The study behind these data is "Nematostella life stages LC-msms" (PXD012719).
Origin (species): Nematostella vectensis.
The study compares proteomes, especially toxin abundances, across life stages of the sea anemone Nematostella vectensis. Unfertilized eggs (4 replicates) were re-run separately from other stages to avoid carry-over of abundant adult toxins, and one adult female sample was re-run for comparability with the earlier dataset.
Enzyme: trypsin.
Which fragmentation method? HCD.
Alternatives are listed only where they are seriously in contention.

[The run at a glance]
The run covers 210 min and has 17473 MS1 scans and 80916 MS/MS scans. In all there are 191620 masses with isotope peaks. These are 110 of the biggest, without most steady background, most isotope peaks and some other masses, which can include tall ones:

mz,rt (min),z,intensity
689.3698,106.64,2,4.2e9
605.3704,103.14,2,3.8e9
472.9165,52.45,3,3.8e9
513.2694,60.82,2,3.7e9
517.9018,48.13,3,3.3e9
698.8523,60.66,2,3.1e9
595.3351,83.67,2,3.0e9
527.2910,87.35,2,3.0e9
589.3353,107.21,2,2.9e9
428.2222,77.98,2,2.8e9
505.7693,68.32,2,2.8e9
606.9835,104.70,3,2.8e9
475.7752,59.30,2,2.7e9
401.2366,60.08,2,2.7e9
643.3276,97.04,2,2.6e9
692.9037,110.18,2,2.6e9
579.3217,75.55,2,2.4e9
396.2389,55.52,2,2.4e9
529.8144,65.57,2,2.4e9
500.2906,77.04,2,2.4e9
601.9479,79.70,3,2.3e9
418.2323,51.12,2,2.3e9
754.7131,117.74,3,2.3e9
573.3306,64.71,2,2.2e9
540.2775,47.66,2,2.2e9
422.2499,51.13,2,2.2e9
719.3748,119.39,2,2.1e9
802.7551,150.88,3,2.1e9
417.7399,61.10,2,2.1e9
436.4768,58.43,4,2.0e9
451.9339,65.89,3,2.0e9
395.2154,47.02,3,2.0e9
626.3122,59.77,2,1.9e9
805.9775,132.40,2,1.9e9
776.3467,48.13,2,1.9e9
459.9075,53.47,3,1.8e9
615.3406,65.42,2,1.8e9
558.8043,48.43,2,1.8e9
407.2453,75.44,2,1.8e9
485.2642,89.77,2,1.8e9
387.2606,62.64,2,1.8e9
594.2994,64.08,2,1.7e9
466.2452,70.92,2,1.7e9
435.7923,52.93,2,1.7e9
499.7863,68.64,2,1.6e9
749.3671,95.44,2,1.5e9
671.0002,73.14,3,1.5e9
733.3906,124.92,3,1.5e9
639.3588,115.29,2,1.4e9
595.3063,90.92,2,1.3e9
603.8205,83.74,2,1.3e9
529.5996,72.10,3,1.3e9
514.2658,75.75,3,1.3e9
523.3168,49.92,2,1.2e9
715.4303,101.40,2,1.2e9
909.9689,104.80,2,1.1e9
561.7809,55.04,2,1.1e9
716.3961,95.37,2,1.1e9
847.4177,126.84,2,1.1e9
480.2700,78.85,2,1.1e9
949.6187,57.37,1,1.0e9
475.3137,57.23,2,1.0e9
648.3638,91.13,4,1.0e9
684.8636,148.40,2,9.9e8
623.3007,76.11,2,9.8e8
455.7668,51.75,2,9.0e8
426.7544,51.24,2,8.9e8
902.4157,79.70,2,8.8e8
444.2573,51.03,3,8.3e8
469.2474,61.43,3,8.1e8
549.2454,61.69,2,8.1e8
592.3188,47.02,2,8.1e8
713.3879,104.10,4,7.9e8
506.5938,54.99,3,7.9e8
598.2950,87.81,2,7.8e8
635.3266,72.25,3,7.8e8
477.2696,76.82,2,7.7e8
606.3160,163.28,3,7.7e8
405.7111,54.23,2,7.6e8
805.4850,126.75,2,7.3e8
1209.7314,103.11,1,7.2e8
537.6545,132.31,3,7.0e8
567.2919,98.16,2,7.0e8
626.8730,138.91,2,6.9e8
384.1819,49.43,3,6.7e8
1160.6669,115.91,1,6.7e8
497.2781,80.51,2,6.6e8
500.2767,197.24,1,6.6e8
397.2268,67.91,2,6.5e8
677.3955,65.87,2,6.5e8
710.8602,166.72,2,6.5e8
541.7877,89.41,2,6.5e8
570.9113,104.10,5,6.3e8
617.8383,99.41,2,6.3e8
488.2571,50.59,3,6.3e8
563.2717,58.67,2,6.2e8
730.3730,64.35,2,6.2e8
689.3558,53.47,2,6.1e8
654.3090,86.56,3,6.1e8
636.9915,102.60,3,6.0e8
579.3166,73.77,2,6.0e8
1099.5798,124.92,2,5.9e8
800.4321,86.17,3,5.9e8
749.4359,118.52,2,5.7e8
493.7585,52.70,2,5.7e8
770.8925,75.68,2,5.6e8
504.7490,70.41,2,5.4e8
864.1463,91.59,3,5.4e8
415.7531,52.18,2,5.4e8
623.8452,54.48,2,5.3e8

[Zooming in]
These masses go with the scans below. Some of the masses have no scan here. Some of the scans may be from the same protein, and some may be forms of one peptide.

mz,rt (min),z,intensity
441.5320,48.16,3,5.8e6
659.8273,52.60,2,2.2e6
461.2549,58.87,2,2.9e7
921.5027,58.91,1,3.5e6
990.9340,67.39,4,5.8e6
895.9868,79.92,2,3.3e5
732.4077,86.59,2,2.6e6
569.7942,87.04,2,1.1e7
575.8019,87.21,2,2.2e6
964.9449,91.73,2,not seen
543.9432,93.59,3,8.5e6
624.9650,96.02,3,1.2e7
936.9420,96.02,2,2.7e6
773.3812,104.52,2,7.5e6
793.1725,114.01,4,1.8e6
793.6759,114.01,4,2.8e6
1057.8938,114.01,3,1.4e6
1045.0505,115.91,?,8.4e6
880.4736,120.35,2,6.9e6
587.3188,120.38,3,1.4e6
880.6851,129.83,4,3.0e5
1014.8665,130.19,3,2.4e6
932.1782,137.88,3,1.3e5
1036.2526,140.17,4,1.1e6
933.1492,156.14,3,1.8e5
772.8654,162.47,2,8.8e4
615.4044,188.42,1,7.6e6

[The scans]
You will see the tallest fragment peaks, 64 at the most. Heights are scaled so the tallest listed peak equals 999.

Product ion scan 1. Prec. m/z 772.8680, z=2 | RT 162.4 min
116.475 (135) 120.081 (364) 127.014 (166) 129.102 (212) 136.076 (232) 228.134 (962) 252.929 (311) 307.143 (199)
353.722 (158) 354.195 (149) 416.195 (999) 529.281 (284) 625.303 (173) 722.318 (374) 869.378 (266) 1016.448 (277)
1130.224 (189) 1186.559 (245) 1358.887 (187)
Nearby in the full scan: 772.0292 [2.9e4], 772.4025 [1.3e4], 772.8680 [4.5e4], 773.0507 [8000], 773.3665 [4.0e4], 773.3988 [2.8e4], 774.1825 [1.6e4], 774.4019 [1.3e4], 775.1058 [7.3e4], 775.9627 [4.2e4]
Possible peptides:
1. (+43.01)-ALMGLFFGQTEC(+57.02)K (confidence 90%)
Protein: enoyl-CoA hydratase (NEMVEDRAFT_v1g189124, A7SF39)
Peak assignments: 120.081 immonium F; 129.102 y1-H2O; 228.134 b2; 307.143 y2; 416.195 b4; 529.281 b5; 722.318 y6; 869.378 y7; 1016.448 y8; 1186.559 y10

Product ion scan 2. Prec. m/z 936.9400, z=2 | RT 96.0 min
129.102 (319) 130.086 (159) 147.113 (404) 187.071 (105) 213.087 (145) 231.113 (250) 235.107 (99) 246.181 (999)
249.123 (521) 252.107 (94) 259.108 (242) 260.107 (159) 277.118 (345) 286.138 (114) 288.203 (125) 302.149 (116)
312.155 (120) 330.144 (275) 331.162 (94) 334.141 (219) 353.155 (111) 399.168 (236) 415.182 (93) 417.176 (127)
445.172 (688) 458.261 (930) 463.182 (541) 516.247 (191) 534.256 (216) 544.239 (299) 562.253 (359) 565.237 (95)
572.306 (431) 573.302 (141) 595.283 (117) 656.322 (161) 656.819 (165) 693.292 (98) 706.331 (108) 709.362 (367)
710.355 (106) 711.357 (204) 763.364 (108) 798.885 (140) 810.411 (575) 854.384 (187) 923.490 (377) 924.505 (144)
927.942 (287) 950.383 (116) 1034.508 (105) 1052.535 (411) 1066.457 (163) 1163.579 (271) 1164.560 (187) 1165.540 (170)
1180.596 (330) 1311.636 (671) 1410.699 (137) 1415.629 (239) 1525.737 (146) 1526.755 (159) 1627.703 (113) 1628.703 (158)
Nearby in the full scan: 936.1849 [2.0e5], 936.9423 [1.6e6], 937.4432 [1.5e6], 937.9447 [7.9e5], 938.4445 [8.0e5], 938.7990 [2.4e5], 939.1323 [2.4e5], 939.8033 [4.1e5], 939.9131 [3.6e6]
Possible peptides:
1. EFADVMQEITHNPDVK (confidence 99%)
Protein: enoyl-CoA hydratase (NEMVEDRAFT_v1g189124, A7SF39)
Peak assignments: 129.102 y1-H2O; 130.086 y1-NH3; 147.113 y1; 187.071 int AD; 213.087 int PD; 246.181 y2; 249.123 a2; 252.107 int HN; 259.108 b2-H2O; 260.107 int MQ; 277.118 b2; 286.138 int ADV; 312.155 int PDV; 330.144 b3-H2O; 334.141 int FAD; 353.155 int THN; 445.172 b4-H2O; 458.261 y4; 463.182 b4; 534.256 a5; 544.239 b5-H2O; 562.253 b5; 572.306 y5; 656.322 y11^2; 656.819 y11^2 M+1; 693.292 b6; 709.362 y6; 763.364 y13^2; 798.885 y14^2; 810.411 y7; 923.490 y8; 927.942 prec-H2O^2; 950.383 b8; 1052.535 y9; 1163.579 y10-NH3; 1180.596 y10; 1311.636 y11; 1410.699 y12; 1415.629 b12; 1525.737 y13; 1627.703 b14; 1628.703 b14 M+1

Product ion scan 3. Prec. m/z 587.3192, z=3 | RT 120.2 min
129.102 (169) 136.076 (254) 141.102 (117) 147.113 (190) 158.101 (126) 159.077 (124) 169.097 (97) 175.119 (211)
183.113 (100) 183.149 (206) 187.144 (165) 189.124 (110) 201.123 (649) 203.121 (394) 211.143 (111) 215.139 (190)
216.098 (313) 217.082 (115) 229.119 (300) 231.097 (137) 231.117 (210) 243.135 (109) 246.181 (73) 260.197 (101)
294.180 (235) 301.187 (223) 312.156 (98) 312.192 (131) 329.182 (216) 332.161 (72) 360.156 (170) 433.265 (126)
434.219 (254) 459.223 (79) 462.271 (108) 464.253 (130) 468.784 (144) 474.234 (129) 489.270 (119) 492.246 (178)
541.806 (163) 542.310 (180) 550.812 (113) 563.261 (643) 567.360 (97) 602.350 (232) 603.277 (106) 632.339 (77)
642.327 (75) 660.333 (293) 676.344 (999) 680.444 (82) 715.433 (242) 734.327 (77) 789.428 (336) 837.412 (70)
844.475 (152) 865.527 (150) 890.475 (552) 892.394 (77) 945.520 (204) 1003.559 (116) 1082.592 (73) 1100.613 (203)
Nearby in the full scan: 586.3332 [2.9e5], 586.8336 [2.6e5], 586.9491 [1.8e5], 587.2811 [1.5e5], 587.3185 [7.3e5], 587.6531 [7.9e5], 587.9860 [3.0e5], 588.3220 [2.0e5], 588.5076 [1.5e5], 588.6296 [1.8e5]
Possible peptides:
1. TGGLYPAPLTIIEC(+57.02)VR (confidence 99%)
Protein: enoyl-CoA hydratase (NEMVEDRAFT_v1g189124, A7SF39)
Peak assignments: 136.076 immonium Y; 141.102 int PA-CO; 159.077 b2; 169.097 int PA; 175.119 y1; 183.149 int PL-CO; 187.144 int LT-CO; 211.143 int PL; 215.139 int LT; 216.098 b3; 243.135 int IE; 294.180 int PLT-H2O; 301.187 a4; 312.192 int PLT; 329.182 b4; 332.161 int YPA; 434.219 y3; 464.253 a5; 474.234 b5-H2O; 492.246 b5; 541.806 y9-H2O^2; 542.310 y9-H2O^2 M+1; 550.812 y9^2; 563.261 y4; 632.339 a7; 642.327 b7-H2O; 660.333 b7; 676.344 y5; 789.428 y6; 890.475 y7; 1003.559 y8; 1100.613 y9

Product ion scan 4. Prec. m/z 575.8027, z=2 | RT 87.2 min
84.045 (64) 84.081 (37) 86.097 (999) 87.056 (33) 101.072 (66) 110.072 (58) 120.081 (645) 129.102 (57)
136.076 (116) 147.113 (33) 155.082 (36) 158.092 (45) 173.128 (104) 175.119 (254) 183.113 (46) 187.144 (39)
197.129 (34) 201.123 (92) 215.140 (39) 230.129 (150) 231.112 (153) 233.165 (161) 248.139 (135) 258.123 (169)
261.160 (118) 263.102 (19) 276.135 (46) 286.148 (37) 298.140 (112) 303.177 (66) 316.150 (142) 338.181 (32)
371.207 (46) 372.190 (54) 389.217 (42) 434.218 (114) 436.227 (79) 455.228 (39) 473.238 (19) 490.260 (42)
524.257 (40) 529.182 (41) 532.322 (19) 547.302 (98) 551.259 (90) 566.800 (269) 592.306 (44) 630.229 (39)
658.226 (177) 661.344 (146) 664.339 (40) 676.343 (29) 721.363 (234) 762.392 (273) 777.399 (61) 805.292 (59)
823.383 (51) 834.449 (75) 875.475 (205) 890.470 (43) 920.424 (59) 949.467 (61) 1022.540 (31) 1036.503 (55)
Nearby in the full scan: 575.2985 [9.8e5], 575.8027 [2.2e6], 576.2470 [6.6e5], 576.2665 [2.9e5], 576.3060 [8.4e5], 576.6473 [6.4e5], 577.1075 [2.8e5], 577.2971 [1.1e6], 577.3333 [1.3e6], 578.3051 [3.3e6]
Possible peptides:
1. QFLTNLMQR (confidence 90%)
Protein: Splicing factor 3A subunit 1 (NEMVEDRAFT_v1g233857, A7RES3)
Peak assignments: 84.045 immonium Q-NH3; 86.097 immonium L/I; 87.056 immonium N; 101.072 a1; 120.081 immonium F; 158.092 y1-NH3; 175.119 y1; 187.144 int LT-CO; 197.129 int LT-H2O; 215.140 int LT; 233.165 int FL-CO; 248.139 a2; 258.123 b2-H2O; 261.160 int FL; 276.135 b2; 286.148 y2-NH3; 303.177 y2; 371.207 b3-H2O; 372.190 b3-NH3; 389.217 b3; 434.218 y3; 473.238 b4-NH3; 547.302 y4; 566.800 prec-H2O^2; 661.344 y5; 762.392 y6; 875.475 y7; 1022.540 y8

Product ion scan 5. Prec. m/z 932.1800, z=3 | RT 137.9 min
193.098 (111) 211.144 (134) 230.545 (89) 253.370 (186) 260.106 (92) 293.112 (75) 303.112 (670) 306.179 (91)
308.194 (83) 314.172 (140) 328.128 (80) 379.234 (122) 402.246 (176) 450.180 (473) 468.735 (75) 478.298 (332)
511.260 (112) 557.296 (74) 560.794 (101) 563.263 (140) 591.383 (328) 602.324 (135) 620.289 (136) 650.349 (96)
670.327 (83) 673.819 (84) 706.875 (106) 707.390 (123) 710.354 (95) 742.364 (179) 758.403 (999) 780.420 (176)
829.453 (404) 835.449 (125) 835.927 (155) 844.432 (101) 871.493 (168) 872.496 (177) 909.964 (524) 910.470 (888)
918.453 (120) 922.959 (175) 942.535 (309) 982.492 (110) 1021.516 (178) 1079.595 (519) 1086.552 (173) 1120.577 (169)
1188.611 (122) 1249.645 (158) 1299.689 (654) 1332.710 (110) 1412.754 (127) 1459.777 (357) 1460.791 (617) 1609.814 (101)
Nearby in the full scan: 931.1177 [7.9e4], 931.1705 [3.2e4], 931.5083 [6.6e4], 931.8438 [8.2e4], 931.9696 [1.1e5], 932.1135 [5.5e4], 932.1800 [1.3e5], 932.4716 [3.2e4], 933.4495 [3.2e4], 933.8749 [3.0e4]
Possible peptides:
1. LAEVEEAPPLAVLPIYSQLPSDLQAK picked at isotope +3 (confidence 90%)
Protein: RNA helicase (NEMVEDRAFT_v1g213912, A7SKZ8)
Peak assignments: 314.172 b3; 557.296 y5-NH3; 742.364 b7; 758.403 y7; 871.493 y8; 872.496 y8 M+1; 918.453 b9-H2O; 1120.577 b11; 1249.645 y11; 1459.777 y13; 1460.791 y13 M+1

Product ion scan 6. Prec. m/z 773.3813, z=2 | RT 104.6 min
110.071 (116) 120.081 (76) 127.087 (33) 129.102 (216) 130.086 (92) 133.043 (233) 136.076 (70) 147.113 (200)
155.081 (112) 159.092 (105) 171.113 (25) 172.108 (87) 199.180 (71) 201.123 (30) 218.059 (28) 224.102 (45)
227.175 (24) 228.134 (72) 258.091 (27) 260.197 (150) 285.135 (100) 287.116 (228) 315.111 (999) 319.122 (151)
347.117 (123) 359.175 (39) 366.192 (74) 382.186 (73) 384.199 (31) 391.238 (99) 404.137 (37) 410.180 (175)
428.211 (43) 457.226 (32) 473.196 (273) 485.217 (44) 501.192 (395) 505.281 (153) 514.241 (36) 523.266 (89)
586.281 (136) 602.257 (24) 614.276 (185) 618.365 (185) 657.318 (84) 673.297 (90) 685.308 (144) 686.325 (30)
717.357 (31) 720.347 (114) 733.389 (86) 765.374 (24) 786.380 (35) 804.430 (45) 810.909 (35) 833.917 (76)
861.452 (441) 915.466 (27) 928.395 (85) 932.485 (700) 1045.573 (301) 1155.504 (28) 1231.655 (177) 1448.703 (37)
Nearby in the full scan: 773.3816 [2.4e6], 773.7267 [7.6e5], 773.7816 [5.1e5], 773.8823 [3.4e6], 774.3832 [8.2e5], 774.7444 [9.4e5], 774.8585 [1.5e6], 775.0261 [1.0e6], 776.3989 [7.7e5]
Possible peptides:
1. PGC(+57.02)WIAGADINMLK (confidence 99%)
Protein: enoyl-CoA hydratase (NEMVEDRAFT_v1g189124, A7SF39)
Peak assignments: 127.087 a2; 129.102 y1-H2O; 130.086 y1-NH3; 133.043 immonium C(cam); 147.113 y1; 155.081 b2; 159.092 immonium W; 218.059 int GC(+57.02); 228.134 int IN; 260.197 y2; 287.116 a3; 315.111 b3; 319.122 int C(+57.02)W-CO; 347.117 int C(+57.02)W; 359.175 int INM; 391.238 y3; 404.137 int GC(+57.02)W; 473.196 a4; 501.192 b4; 505.281 y4; 586.281 a5; 614.276 b5; 618.365 y5; 657.318 a6; 685.308 b6; 733.389 y6; 804.430 y7; 861.452 y8; 915.466 y9-NH3; 928.395 b9; 932.485 y9; 1045.573 y10; 1231.655 y11; 1448.703 y13

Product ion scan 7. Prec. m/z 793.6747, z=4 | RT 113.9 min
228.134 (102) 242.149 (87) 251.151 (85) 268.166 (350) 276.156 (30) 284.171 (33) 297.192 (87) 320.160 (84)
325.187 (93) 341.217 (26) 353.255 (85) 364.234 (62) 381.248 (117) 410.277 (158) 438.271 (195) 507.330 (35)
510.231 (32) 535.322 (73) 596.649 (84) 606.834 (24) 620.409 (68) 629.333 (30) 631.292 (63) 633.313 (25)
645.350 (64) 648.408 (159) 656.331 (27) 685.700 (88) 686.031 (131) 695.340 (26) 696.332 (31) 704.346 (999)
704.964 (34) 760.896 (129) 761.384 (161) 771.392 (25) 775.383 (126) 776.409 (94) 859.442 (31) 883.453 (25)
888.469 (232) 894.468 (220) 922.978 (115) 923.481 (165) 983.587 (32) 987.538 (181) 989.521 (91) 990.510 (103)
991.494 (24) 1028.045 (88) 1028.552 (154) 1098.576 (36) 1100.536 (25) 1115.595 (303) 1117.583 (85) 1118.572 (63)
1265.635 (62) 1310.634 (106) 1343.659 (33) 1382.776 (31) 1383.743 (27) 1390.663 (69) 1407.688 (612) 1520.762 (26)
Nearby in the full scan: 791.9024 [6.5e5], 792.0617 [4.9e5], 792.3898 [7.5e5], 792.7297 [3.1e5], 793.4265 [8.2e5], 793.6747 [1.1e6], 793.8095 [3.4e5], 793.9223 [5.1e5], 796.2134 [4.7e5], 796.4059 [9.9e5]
Possible peptides:
1. KMGLVDMLVQPLGPGLLPPSENTHQQLEK picked at isotope +2 (confidence 90%)
Protein: enoyl-CoA hydratase (NEMVEDRAFT_v1g189124, A7SF39)
Peak assignments: 228.134 int VQ; 242.149 int QL; 268.166 int PLG; 276.156 y2; 325.187 int VQP; 341.217 int LVQ; 381.248 int PGLL; 438.271 int LVQP; 535.322 int PLGPGL; 596.649 y16^3; 606.834 b11^2; 645.350 y5; 685.700 y19^3; 686.031 y19^3 M+1; 695.340 y12-H2O^2; 704.346 y12^2; 760.896 y13^2; 775.383 b7; 883.453 y7; 888.469 b8; 894.468 y16^2; 922.978 y17^2; 923.481 y17^2 M+1; 987.538 b9; 1028.045 y19^2; 1028.552 y19^2 M+1; 1098.576 b10-NH3; 1115.595 b10; 1310.634 y11; 1390.663 y12-NH3; 1407.688 y12; 1520.762 y13

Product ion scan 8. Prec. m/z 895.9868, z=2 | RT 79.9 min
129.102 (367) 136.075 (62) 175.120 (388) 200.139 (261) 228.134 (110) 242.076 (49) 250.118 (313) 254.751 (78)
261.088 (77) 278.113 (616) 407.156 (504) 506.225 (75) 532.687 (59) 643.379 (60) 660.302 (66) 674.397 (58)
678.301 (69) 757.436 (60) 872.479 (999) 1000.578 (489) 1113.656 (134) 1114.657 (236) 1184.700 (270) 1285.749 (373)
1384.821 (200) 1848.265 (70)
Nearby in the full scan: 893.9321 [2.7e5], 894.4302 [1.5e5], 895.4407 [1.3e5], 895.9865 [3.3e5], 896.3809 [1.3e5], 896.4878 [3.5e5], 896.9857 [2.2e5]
Possible peptides:
1. NYEVTAIKPTGITLDR (confidence 99%)
Protein: 2-oxoglutarate dehydrogenase complex component E1 (NEMVEDRAFT_v1g189628, A7SGK7)
Peak assignments: 136.075 immonium Y; 175.120 y1; 250.118 a2; 261.088 b2-NH3; 278.113 b2; 407.156 b3; 506.225 b4; 643.379 y12^2; 660.302 b6-H2O; 678.301 b6; 757.436 y14^2; 872.479 y8; 1000.578 y9; 1113.656 y10; 1184.700 y11; 1285.749 y12; 1384.821 y13

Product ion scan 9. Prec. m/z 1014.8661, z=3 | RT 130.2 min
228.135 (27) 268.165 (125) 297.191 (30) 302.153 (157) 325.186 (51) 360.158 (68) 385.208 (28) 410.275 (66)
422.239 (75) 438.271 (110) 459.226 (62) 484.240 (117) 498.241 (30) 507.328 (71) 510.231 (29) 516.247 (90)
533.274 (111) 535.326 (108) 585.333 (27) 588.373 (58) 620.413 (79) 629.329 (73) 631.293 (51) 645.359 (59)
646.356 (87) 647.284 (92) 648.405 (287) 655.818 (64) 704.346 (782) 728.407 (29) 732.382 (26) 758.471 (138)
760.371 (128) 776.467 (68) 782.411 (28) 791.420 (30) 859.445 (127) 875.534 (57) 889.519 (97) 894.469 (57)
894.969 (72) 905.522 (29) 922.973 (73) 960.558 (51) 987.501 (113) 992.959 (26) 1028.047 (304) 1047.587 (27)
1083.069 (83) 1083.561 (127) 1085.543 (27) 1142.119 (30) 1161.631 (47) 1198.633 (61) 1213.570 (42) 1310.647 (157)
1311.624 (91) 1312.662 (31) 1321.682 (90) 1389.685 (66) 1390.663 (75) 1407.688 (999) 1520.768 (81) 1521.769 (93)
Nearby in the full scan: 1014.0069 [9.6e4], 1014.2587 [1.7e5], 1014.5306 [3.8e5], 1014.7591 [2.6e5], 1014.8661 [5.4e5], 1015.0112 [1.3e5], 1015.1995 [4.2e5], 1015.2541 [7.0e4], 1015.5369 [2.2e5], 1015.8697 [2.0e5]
Possible peptides:
1. MGLVDMLVQPLGPGLLPPSENTHQQLEK picked at isotope +1 (confidence 95%)
Protein: enoyl-CoA hydratase (NEMVEDRAFT_v1g189124, A7SF39)
Peak assignments: 228.135 int VQ; 268.165 int PLG; 302.153 b3; 325.186 int VQP; 360.158 int DML; 385.208 int GLVD; 422.239 int PLGPG; 438.271 int LVQP; 459.226 int LVDM; 498.241 b5-H2O; 516.247 b5; 535.326 int PLGPGL; 645.359 y5; 646.356 y5 M+1; 647.284 b6; 655.818 y11^2; 704.346 y12^2; 732.382 a7; 760.371 b7; 782.411 y6; 859.445 b8; 894.469 y16^2; 894.969 y16^2 M+1; 922.973 y17^2; 987.501 b9; 1028.047 y19^2; 1083.069 y20-H2O^2; 1083.561 y20-NH3^2; 1213.570 y10; 1310.647 y11; 1312.662 y24-NH3^2; 1389.685 y12-H2O; 1390.663 y12-NH3; 1407.688 y12; 1520.768 y13; 1521.769 y13 M+1

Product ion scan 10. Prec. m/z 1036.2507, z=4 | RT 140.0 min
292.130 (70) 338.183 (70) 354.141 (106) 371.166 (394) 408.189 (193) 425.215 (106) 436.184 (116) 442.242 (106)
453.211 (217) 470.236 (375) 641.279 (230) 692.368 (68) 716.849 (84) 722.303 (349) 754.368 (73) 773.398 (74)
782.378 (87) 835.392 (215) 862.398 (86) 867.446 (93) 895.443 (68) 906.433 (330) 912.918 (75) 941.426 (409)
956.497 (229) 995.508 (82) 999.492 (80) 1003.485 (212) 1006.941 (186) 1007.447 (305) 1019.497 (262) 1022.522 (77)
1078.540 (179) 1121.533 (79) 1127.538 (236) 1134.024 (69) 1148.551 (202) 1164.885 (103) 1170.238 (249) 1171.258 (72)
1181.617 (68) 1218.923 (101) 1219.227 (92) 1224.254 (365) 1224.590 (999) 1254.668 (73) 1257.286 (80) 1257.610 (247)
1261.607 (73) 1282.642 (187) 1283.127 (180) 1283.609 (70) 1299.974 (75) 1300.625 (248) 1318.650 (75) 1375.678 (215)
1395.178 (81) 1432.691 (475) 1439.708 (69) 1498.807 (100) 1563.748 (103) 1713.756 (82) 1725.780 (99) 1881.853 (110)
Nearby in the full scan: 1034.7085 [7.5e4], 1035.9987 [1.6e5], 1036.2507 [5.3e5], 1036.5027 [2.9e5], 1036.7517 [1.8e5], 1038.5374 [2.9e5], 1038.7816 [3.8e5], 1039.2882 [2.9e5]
Possible peptides:
1. GGQQVYQFLEDSPKPVVAAIMGTC(+57.02)MGGGLELALSC(+57.02)HYR picked at isotope +2 (confidence 85%)
Protein: enoyl-CoA hydratase (NEMVEDRAFT_v1g189124, A7SF39)
Peak assignments: 292.130 int YQ; 338.183 y2; 354.141 b4-NH3; 371.166 b4; 442.242 a5; 453.211 b5-NH3; 470.236 b5; 716.849 y13^2; 722.303 y5; 782.378 y14^2; 835.392 y6; 862.398 y15^2; 906.433 y7; 912.918 y16^2; 941.426 y17^2; 999.492 b19-NH3^2; 1003.485 b9-H2O; 1006.941 y18^2; 1007.447 y18^2 M+1; 1019.497 y8; 1148.551 y9; 1224.254 y33^3; 1224.590 y23-H2O^2; 1257.286 y34^3; 1257.610 y34^3 M+1; 1299.974 y35^3; 1300.625 y11-H2O; 1318.650 y11; 1375.678 y12; 1432.691 y13; 1563.748 y14; 1881.853 y17

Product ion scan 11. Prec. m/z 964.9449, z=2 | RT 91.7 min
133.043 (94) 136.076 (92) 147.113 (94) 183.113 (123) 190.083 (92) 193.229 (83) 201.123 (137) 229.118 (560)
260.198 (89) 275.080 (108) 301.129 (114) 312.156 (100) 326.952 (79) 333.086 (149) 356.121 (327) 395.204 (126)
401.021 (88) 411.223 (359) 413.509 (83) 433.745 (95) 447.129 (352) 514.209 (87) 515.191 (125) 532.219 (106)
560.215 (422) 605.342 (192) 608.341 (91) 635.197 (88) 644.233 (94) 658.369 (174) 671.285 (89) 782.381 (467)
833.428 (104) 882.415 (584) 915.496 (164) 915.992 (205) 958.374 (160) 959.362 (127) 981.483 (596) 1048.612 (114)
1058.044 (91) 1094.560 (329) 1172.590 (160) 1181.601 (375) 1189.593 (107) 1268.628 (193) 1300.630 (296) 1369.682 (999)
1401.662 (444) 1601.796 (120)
Possible peptides:
1. DGC(+57.02)NITSSIVC(+57.02)NNAYIK (confidence 99%)
Protein: Translation initiation factor eIF2B subunit gamma (NEMVEDRAFT_v1g106663, A7S6S6)
Peak assignments: 133.043 immonium C(cam); 136.076 immonium Y; 147.113 y1; 183.113 int SI-H2O; 201.123 int SI; 260.198 y2; 275.080 int C(+57.02)N; 333.086 b3; 447.129 b4; 532.219 a5; 560.215 b5; 608.341 y5; 644.233 b6-NH3; 882.415 y7; 981.483 y8; 1094.560 y9; 1181.601 y10; 1268.628 y11; 1369.682 y12

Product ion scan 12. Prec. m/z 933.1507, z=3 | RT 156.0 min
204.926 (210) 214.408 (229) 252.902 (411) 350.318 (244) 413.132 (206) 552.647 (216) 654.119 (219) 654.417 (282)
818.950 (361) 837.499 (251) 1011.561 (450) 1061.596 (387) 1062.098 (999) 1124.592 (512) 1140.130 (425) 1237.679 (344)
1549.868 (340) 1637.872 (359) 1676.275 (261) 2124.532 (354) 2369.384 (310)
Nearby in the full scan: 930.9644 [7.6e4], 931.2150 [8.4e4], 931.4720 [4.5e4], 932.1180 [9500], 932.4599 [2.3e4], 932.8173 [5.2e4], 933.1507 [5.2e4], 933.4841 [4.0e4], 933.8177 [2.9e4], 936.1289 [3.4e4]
Possible peptides: not identified

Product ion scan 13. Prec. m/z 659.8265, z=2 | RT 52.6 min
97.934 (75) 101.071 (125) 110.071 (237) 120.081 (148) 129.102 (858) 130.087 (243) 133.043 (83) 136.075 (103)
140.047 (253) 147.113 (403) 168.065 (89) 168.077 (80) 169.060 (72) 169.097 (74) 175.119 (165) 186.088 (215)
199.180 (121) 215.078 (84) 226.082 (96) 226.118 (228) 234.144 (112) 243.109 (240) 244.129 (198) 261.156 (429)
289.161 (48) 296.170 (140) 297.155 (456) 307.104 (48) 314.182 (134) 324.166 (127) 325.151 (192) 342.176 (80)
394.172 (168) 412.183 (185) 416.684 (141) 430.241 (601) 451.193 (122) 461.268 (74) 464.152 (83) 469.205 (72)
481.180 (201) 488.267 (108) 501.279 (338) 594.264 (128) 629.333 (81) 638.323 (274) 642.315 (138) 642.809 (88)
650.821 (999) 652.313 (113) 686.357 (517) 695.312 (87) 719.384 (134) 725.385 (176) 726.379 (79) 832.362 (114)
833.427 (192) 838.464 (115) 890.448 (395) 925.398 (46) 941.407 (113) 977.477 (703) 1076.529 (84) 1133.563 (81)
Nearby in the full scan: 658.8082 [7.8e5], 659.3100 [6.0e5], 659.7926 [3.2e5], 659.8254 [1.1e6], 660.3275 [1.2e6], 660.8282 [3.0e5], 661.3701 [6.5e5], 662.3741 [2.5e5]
Possible peptides:
1. (+43.01)-GNEHITYTVNK (confidence 75%)
Protein: enoyl-CoA hydratase (NEMVEDRAFT_v1g189124, A7SF39), if the peptide is right
Peak assignments: 110.071 immonium H; 129.102 y1-H2O; 130.087 y1-NH3; 136.075 immonium Y; 147.113 y1; 215.078 b2; 244.129 y2-NH3; 261.156 y2; 461.268 y4; 464.152 b4-NH3; 481.180 b4; 488.267 y8^2; 594.264 b5; 650.821 prec-H2O^2; 695.312 b6; 725.385 y6; 838.464 y7; 941.407 b8-H2O

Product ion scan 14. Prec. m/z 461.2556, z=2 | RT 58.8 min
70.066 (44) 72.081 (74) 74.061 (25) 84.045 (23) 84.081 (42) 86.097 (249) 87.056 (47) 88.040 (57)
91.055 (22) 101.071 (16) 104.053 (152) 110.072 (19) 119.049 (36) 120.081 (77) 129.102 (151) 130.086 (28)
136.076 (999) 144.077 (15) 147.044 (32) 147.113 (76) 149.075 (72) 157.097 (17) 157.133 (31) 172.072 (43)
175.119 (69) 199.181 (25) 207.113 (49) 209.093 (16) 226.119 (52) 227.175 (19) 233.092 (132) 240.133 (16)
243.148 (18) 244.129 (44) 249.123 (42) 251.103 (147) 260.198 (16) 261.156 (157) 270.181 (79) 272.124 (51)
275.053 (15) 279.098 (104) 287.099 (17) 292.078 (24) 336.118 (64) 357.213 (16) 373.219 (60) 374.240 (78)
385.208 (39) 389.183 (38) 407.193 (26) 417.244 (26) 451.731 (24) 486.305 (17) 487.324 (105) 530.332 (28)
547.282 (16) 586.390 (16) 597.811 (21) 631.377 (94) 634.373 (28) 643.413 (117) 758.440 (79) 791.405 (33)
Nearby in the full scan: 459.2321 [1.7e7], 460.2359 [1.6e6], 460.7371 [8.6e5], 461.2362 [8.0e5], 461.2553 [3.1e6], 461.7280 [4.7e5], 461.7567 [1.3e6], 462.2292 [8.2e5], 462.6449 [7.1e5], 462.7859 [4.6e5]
Possible peptides:
1. YDGVLLNK (confidence 99%)
Protein: Large ribosomal subunit protein uL5 (NEMVEDRAFT_v1g193684, A7SUJ1)
Peak assignments: 72.081 immonium V; 84.081 immonium K-NH3; 86.097 immonium L/I; 87.056 immonium N; 88.040 immonium D; 129.102 y1-H2O; 130.086 y1-NH3; 136.076 immonium Y; 147.113 y1; 157.097 int GV; 199.181 int LL-CO; 227.175 int LL; 244.129 y2-NH3; 251.103 a2; 261.156 y2; 270.181 int GVL; 272.124 int DGV; 279.098 b2; 336.118 b3; 357.213 y3-NH3; 374.240 y3; 385.208 int DGVL; 487.324 y4; 586.390 y5; 643.413 y6; 758.440 y7

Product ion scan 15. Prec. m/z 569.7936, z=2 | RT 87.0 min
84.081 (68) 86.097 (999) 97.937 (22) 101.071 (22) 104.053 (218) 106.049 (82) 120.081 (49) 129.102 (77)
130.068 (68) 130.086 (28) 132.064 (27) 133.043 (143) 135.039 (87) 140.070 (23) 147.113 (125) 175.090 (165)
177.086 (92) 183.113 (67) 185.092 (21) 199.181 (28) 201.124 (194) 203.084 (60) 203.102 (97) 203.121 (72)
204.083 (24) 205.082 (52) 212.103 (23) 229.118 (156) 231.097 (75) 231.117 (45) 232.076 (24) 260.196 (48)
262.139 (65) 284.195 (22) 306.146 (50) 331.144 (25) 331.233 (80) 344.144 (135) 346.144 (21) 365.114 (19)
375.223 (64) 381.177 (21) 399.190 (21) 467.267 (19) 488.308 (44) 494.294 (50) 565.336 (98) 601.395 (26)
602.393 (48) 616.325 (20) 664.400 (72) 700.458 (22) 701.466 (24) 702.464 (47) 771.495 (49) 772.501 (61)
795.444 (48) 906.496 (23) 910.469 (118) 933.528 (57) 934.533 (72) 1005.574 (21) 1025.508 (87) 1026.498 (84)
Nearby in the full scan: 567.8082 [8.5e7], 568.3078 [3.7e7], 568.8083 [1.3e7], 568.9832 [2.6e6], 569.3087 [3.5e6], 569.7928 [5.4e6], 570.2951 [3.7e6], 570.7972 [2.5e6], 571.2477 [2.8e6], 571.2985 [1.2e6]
Possible peptides: not identified

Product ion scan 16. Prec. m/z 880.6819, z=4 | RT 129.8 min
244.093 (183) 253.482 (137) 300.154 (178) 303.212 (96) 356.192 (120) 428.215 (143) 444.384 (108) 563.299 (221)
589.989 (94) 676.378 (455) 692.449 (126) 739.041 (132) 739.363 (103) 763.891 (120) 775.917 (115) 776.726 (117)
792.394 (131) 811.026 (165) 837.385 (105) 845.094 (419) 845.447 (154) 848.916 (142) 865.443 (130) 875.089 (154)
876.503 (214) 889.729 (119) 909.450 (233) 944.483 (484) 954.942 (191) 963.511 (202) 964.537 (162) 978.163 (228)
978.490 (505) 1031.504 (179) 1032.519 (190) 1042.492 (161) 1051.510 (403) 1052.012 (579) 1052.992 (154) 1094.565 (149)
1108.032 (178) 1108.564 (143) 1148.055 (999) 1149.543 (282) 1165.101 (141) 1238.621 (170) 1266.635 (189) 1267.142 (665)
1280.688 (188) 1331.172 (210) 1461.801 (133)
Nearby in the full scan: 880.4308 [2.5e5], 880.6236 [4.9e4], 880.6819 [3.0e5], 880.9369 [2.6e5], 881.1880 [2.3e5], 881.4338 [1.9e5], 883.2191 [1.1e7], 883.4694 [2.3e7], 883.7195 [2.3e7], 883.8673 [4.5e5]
Possible peptides: unassigned

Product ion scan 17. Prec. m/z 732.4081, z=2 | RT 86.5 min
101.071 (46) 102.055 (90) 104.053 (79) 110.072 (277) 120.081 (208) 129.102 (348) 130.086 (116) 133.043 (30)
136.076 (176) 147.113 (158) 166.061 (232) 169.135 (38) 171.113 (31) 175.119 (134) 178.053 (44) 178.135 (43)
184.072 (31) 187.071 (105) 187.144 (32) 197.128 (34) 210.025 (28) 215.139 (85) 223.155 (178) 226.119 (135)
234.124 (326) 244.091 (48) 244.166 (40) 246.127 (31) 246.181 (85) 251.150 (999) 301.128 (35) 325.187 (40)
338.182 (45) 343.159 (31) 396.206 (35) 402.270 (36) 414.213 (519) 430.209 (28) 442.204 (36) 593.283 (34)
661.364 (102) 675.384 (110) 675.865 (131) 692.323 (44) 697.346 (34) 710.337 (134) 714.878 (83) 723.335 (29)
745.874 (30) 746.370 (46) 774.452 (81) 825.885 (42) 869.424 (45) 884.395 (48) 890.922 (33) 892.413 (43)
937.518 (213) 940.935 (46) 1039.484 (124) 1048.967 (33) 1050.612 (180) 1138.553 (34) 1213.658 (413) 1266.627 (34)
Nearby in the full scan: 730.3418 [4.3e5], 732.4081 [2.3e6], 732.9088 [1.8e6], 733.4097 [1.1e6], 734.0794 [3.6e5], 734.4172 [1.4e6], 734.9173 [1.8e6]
Possible peptides:
1. LHYIYVC(+57.02)LGVVK (confidence 99%)
Protein: CLIC N-terminal domain-containing protein (NEMVEDRAFT_v1g242968, A7S5C0)
Peak assignments: 110.072 immonium H; 129.102 y1-H2O; 130.086 y1-NH3; 133.043 immonium C(cam); 136.076 immonium Y; 147.113 y1; 171.113 int LG; 223.155 a2; 246.181 y2; 251.150 b2; 301.128 int HY; 396.206 b3-H2O; 402.270 y4; 414.213 b3; 430.209 int VC(+57.02)LG; 675.384 y6; 675.865 y11^2; 774.452 y7; 937.518 y8; 1213.658 y10

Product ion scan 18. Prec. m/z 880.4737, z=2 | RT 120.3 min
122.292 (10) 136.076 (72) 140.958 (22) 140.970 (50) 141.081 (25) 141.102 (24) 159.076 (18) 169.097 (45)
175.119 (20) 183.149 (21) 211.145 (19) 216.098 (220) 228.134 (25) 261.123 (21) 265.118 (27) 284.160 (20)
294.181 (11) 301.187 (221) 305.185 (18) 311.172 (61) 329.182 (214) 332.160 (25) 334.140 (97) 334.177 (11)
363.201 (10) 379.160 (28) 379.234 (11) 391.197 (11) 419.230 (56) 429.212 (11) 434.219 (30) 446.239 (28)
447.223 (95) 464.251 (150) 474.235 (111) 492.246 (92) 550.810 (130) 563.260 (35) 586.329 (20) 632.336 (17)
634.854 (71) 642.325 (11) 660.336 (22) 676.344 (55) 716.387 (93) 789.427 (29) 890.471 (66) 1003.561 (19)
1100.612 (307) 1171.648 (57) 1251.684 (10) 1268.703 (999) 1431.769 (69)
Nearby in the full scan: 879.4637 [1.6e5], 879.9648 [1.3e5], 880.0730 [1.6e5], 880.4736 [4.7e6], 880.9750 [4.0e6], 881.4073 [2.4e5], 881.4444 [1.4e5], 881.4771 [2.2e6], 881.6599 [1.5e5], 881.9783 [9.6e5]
The same neutral mass as scan 3, at another charge and at about the same time. Recurring here: scan 3's y3, y4, y5, y6, y7, y8, y9 and y9^2.
Possible peptides:
1. TGGLYPAPLTIIEC(+57.02)VR (confidence 99%)
Protein: enoyl-CoA hydratase (NEMVEDRAFT_v1g189124, A7SF39)
Peak assignments: 136.076 immonium Y; 141.102 int PA-CO; 159.076 b2; 169.097 int PA; 175.119 y1; 183.149 int PL-CO; 211.145 int PL; 216.098 b3; 228.134 int GGL; 261.123 int YP; 301.187 a4; 311.172 b4-H2O; 329.182 b4; 332.160 int YPA; 334.177 int GLY; 379.234 int PAPL; 391.197 int GGLY; 429.212 int YPAP; 434.219 y3; 464.251 a5; 474.235 b5-H2O; 492.246 b5; 550.810 y9^2; 563.260 y4; 586.329 y10^2; 632.336 a7; 634.854 y11^2; 642.325 b7-H2O; 660.336 b7; 676.344 y5; 716.387 y12^2; 789.427 y6; 890.471 y7; 1003.561 y8; 1100.612 y9; 1171.648 y10; 1251.684 y11-NH3; 1268.703 y11; 1431.769 y12

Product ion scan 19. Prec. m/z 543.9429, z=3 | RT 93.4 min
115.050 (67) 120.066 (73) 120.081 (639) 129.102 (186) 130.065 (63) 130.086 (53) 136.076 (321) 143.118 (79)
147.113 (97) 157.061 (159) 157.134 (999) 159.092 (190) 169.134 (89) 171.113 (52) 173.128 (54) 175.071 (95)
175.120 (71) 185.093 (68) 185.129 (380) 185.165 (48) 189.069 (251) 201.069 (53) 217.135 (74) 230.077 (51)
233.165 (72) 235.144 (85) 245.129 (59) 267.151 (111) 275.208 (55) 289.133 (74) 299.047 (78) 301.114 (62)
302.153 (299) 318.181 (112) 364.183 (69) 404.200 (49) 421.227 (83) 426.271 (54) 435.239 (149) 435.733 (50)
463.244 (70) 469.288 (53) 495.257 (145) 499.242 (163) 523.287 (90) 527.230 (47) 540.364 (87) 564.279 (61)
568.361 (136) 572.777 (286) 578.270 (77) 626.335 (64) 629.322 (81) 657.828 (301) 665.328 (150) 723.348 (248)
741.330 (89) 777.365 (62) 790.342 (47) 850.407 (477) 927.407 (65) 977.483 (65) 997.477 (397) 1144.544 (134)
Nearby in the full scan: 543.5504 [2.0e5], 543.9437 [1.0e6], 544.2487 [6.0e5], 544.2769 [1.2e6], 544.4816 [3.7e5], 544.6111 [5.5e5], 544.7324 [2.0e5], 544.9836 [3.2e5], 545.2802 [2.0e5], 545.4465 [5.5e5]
Possible peptides:
1. ALMGLFFGQTEC(+57.02)KK (confidence 99%)
Protein: enoyl-CoA hydratase (NEMVEDRAFT_v1g189124, A7SF39)
Peak assignments: 120.081 immonium F; 129.102 y1-H2O; 130.086 y1-NH3; 143.118 int GL-CO; 147.113 y1; 157.134 a2; 171.113 int GL; 185.129 b2; 189.069 int MG; 275.208 y2; 289.133 int C(+57.02)K; 302.153 int LMG; 318.181 int GLF; 435.239 y3; 499.242 y8^2; 564.279 y4; 572.777 y9^2; 629.322 y10^2; 657.828 y11^2; 665.328 y5; 723.348 y12^2; 850.407 y7; 997.477 y8; 1144.544 y9

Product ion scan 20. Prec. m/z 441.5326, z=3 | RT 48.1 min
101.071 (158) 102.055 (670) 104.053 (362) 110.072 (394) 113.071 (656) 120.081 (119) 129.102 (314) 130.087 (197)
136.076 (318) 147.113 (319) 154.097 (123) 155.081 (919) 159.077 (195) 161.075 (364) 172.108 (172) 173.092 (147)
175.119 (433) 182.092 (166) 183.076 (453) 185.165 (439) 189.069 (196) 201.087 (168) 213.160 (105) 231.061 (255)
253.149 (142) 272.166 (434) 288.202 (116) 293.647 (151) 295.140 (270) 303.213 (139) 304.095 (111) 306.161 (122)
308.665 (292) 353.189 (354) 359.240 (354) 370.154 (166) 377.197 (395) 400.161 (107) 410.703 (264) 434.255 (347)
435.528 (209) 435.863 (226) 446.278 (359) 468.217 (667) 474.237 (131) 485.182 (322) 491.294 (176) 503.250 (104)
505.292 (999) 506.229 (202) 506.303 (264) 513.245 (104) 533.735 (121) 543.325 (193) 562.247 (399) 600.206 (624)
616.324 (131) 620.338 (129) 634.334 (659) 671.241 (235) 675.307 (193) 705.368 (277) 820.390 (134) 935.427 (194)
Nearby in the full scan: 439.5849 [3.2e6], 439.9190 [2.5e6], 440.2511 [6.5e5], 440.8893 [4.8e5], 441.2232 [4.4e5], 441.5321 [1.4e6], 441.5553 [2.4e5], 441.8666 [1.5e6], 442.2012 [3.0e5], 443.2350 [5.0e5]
Possible peptides:
1. QAGMDDAEAMRK (confidence 99%)
Protein: CLIC N-terminal domain-containing protein (NEMVEDRAFT_v1g242968, A7S5C0)
Peak assignments: 101.071 a1; 102.055 immonium E; 104.053 immonium M; 129.102 y1-H2O; 130.087 y1-NH3; 147.113 y1; 161.075 int GM-CO; 172.108 a2; 173.092 int AE-CO; 182.092 b2-H2O; 183.076 b2-NH3; 189.069 int GM; 201.087 int AE; 231.061 int DD; 253.149 y4^2; 303.213 y2; 304.095 int GMD; 308.665 y5-H2O^2; 353.189 y6^2; 370.154 b4-H2O; 410.703 y7^2; 434.255 y3; 435.528 prec-H2O^3; 435.863 prec-H2O^3 M+1; 468.217 y8^2; 485.182 b5-H2O; 505.292 y4; 533.735 y9^2; 562.247 y10^2; 600.206 b6-H2O; 616.324 y5-H2O; 634.334 y5; 671.241 b7-H2O; 705.368 y6; 820.390 y7; 935.427 y8

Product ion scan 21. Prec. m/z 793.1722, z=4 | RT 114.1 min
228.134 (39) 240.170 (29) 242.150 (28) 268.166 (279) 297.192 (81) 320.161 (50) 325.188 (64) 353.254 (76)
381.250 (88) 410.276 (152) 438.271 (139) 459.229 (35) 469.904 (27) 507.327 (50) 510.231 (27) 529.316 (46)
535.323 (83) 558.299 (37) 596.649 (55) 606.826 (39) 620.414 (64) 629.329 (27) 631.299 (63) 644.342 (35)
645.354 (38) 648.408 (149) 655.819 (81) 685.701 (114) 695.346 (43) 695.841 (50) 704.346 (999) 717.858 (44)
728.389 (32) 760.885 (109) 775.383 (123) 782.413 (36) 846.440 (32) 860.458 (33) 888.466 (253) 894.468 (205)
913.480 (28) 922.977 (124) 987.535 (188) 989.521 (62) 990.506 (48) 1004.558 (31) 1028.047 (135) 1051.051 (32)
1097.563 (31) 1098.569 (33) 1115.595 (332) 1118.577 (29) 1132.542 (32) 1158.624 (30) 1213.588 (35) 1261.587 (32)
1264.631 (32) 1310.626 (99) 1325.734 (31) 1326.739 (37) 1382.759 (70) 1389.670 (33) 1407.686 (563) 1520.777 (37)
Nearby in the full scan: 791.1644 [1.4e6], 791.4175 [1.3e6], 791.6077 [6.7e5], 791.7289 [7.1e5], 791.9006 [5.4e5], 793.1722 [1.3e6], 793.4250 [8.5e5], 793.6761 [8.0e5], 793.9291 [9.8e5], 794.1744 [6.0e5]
Possible peptides:
1. KMGLVDMLVQPLGPGLLPPSENTHQQLEK (confidence 99%)
Protein: enoyl-CoA hydratase (NEMVEDRAFT_v1g189124, A7SF39)
Peak assignments: 228.134 int VQ; 242.150 int QL; 268.166 int PLG; 325.188 int VQP; 381.250 int PGLL; 438.271 int LVQP; 459.229 int LVDM; 469.904 y12^3; 529.316 b5; 535.323 int PLGPGL; 558.299 b10^2; 596.649 y16^3; 606.826 b11^2; 644.342 b6; 645.354 y5; 655.819 y11^2; 685.701 y19^3; 695.346 y12-H2O^2; 695.841 y12-NH3^2; 704.346 y12^2; 728.389 y20^3; 760.885 y13^2; 775.383 b7; 782.413 y6; 888.466 b8; 894.468 y16^2; 922.977 y17^2; 987.535 b9; 1028.047 y19^2; 1098.569 b10-NH3; 1115.595 b10; 1213.588 y10; 1310.626 y11; 1325.734 b12; 1326.739 b12 M+1; 1382.759 b13; 1389.670 y12-H2O; 1407.686 y12; 1520.777 y13

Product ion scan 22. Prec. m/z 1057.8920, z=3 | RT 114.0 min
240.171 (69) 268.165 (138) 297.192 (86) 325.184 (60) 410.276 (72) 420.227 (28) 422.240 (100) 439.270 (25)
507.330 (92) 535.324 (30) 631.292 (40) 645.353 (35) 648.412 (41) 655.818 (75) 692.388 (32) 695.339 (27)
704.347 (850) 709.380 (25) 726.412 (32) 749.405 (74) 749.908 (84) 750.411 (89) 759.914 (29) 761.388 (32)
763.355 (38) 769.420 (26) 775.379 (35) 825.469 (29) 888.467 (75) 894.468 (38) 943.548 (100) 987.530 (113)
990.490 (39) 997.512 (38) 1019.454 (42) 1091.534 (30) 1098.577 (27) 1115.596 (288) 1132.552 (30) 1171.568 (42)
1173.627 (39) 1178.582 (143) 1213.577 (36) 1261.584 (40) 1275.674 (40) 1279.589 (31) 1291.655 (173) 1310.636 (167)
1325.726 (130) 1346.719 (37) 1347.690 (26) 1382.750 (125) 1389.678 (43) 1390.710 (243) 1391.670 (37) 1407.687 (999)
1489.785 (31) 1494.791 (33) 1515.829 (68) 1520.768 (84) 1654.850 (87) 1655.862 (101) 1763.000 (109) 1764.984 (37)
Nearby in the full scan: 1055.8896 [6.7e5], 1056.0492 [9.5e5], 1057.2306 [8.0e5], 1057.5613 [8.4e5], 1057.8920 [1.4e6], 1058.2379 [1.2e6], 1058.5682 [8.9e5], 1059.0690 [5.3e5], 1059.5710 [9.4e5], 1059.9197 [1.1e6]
Possible peptides:
1. KMGLVDMLVQPLGPGLLPPSENTHQQLEK picked at isotope +2 (confidence 90%)
Protein: enoyl-CoA hydratase (NEMVEDRAFT_v1g189124, A7SF39)
Peak assignments: 268.165 int PLG; 325.184 int VQP; 422.240 int PLGPG; 535.324 int PLGPGL; 645.353 y5; 655.818 y11^2; 695.339 y12-H2O^2; 704.347 y12^2; 759.914 b15-H2O^2; 775.379 b7; 825.469 b16^2; 888.467 b8; 894.468 y16^2; 987.530 b9; 997.512 y8; 1098.577 b10-NH3; 1115.596 b10; 1213.577 y10; 1310.636 y11; 1325.726 b12; 1382.750 b13; 1389.678 y12-H2O; 1407.687 y12; 1520.768 y13; 1763.000 b17

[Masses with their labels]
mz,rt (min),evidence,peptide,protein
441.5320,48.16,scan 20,QAGMDDAEAMRK,CLIC N-terminal domain-containing protein (A7S5C0)
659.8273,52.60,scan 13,(+43.01)-GNEHITYTVNK (uncertain),"enoyl-CoA hydratase (A7SF39), if the peptide is right"
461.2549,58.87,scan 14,YDGVLLNK,Large ribosomal subunit protein uL5 (A7SUJ1)
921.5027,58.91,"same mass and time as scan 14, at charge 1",YDGVLLNK,Large ribosomal subunit protein uL5 (A7SUJ1)
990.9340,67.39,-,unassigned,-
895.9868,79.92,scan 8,NYEVTAIKPTGITLDR,2-oxoglutarate dehydrogenase complex component E1 (A7SGK7)
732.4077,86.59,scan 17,LHYIYVC(+57.02)LGVVK,CLIC N-terminal domain-containing protein (A7S5C0)
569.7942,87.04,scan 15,unassigned,-
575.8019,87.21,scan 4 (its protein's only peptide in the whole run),QFLTNLMQR,Splicing factor 3A subunit 1 (A7RES3) (rests on one peptide)
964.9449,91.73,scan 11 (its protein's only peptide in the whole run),DGC(+57.02)NITSSIVC(+57.02)NNAYIK,Translation initiation factor eIF2B subunit gamma (A7S6S6) (rests on one peptide)
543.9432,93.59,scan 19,ALMGLFFGQTEC(+57.02)KK,enoyl-CoA hydratase (A7SF39)
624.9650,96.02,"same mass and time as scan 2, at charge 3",EFADVMQEITHNPDVK,enoyl-CoA hydratase (A7SF39)
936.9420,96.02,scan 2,EFADVMQEITHNPDVK,enoyl-CoA hydratase (A7SF39)
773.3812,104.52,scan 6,PGC(+57.02)WIAGADINMLK,enoyl-CoA hydratase (A7SF39)
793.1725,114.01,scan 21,KMGLVDMLVQPLGPGLLPPSENTHQQLEK,enoyl-CoA hydratase (A7SF39)
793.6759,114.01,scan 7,KMGLVDMLVQPLGPGLLPPSENTHQQLEK picked at isotope +2,enoyl-CoA hydratase (A7SF39)
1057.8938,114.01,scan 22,KMGLVDMLVQPLGPGLLPPSENTHQQLEK picked at isotope +2,enoyl-CoA hydratase (A7SF39)
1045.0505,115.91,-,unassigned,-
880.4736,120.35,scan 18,TGGLYPAPLTIIEC(+57.02)VR,enoyl-CoA hydratase (A7SF39)
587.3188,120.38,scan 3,TGGLYPAPLTIIEC(+57.02)VR,enoyl-CoA hydratase (A7SF39)
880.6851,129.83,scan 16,unassigned,-
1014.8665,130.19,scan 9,MGLVDMLVQPLGPGLLPPSENTHQQLEK picked at isotope +1,enoyl-CoA hydratase (A7SF39)
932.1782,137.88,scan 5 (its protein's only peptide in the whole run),LAEVEEAPPLAVLPIYSQLPSDLQAK picked at isotope +3,RNA helicase (A7SKZ8) (rests on one peptide)
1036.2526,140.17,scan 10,GGQQVYQFLEDSPKPVVAAIMGTC(+57.02)MGGGLELALSC(+57.02)HYR picked at isotope +2,enoyl-CoA hydratase (A7SF39)
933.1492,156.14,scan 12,unassigned,-
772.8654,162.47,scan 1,(+43.01)-ALMGLFFGQTEC(+57.02)K,enoyl-CoA hydratase (A7SF39)
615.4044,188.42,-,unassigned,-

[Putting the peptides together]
- Scans 1, 2, 3, 6, 7, 9, 10, 18, 19, 21 and 22: 8 peptides of enoyl-CoA hydratase (NEMVEDRAFT_v1g189124, A7SF39). These scans cover residues 79-94, 103-116, 130-167, 222-250, 305-320 and 349-362 of its 455 residues. Scan 13 may belong here too.
- Scans 17 and 20: 2 peptides of CLIC N-terminal domain-containing protein (NEMVEDRAFT_v1g242968, A7S5C0). These scans cover residues 185-196 and 236-247 of its 253 residues.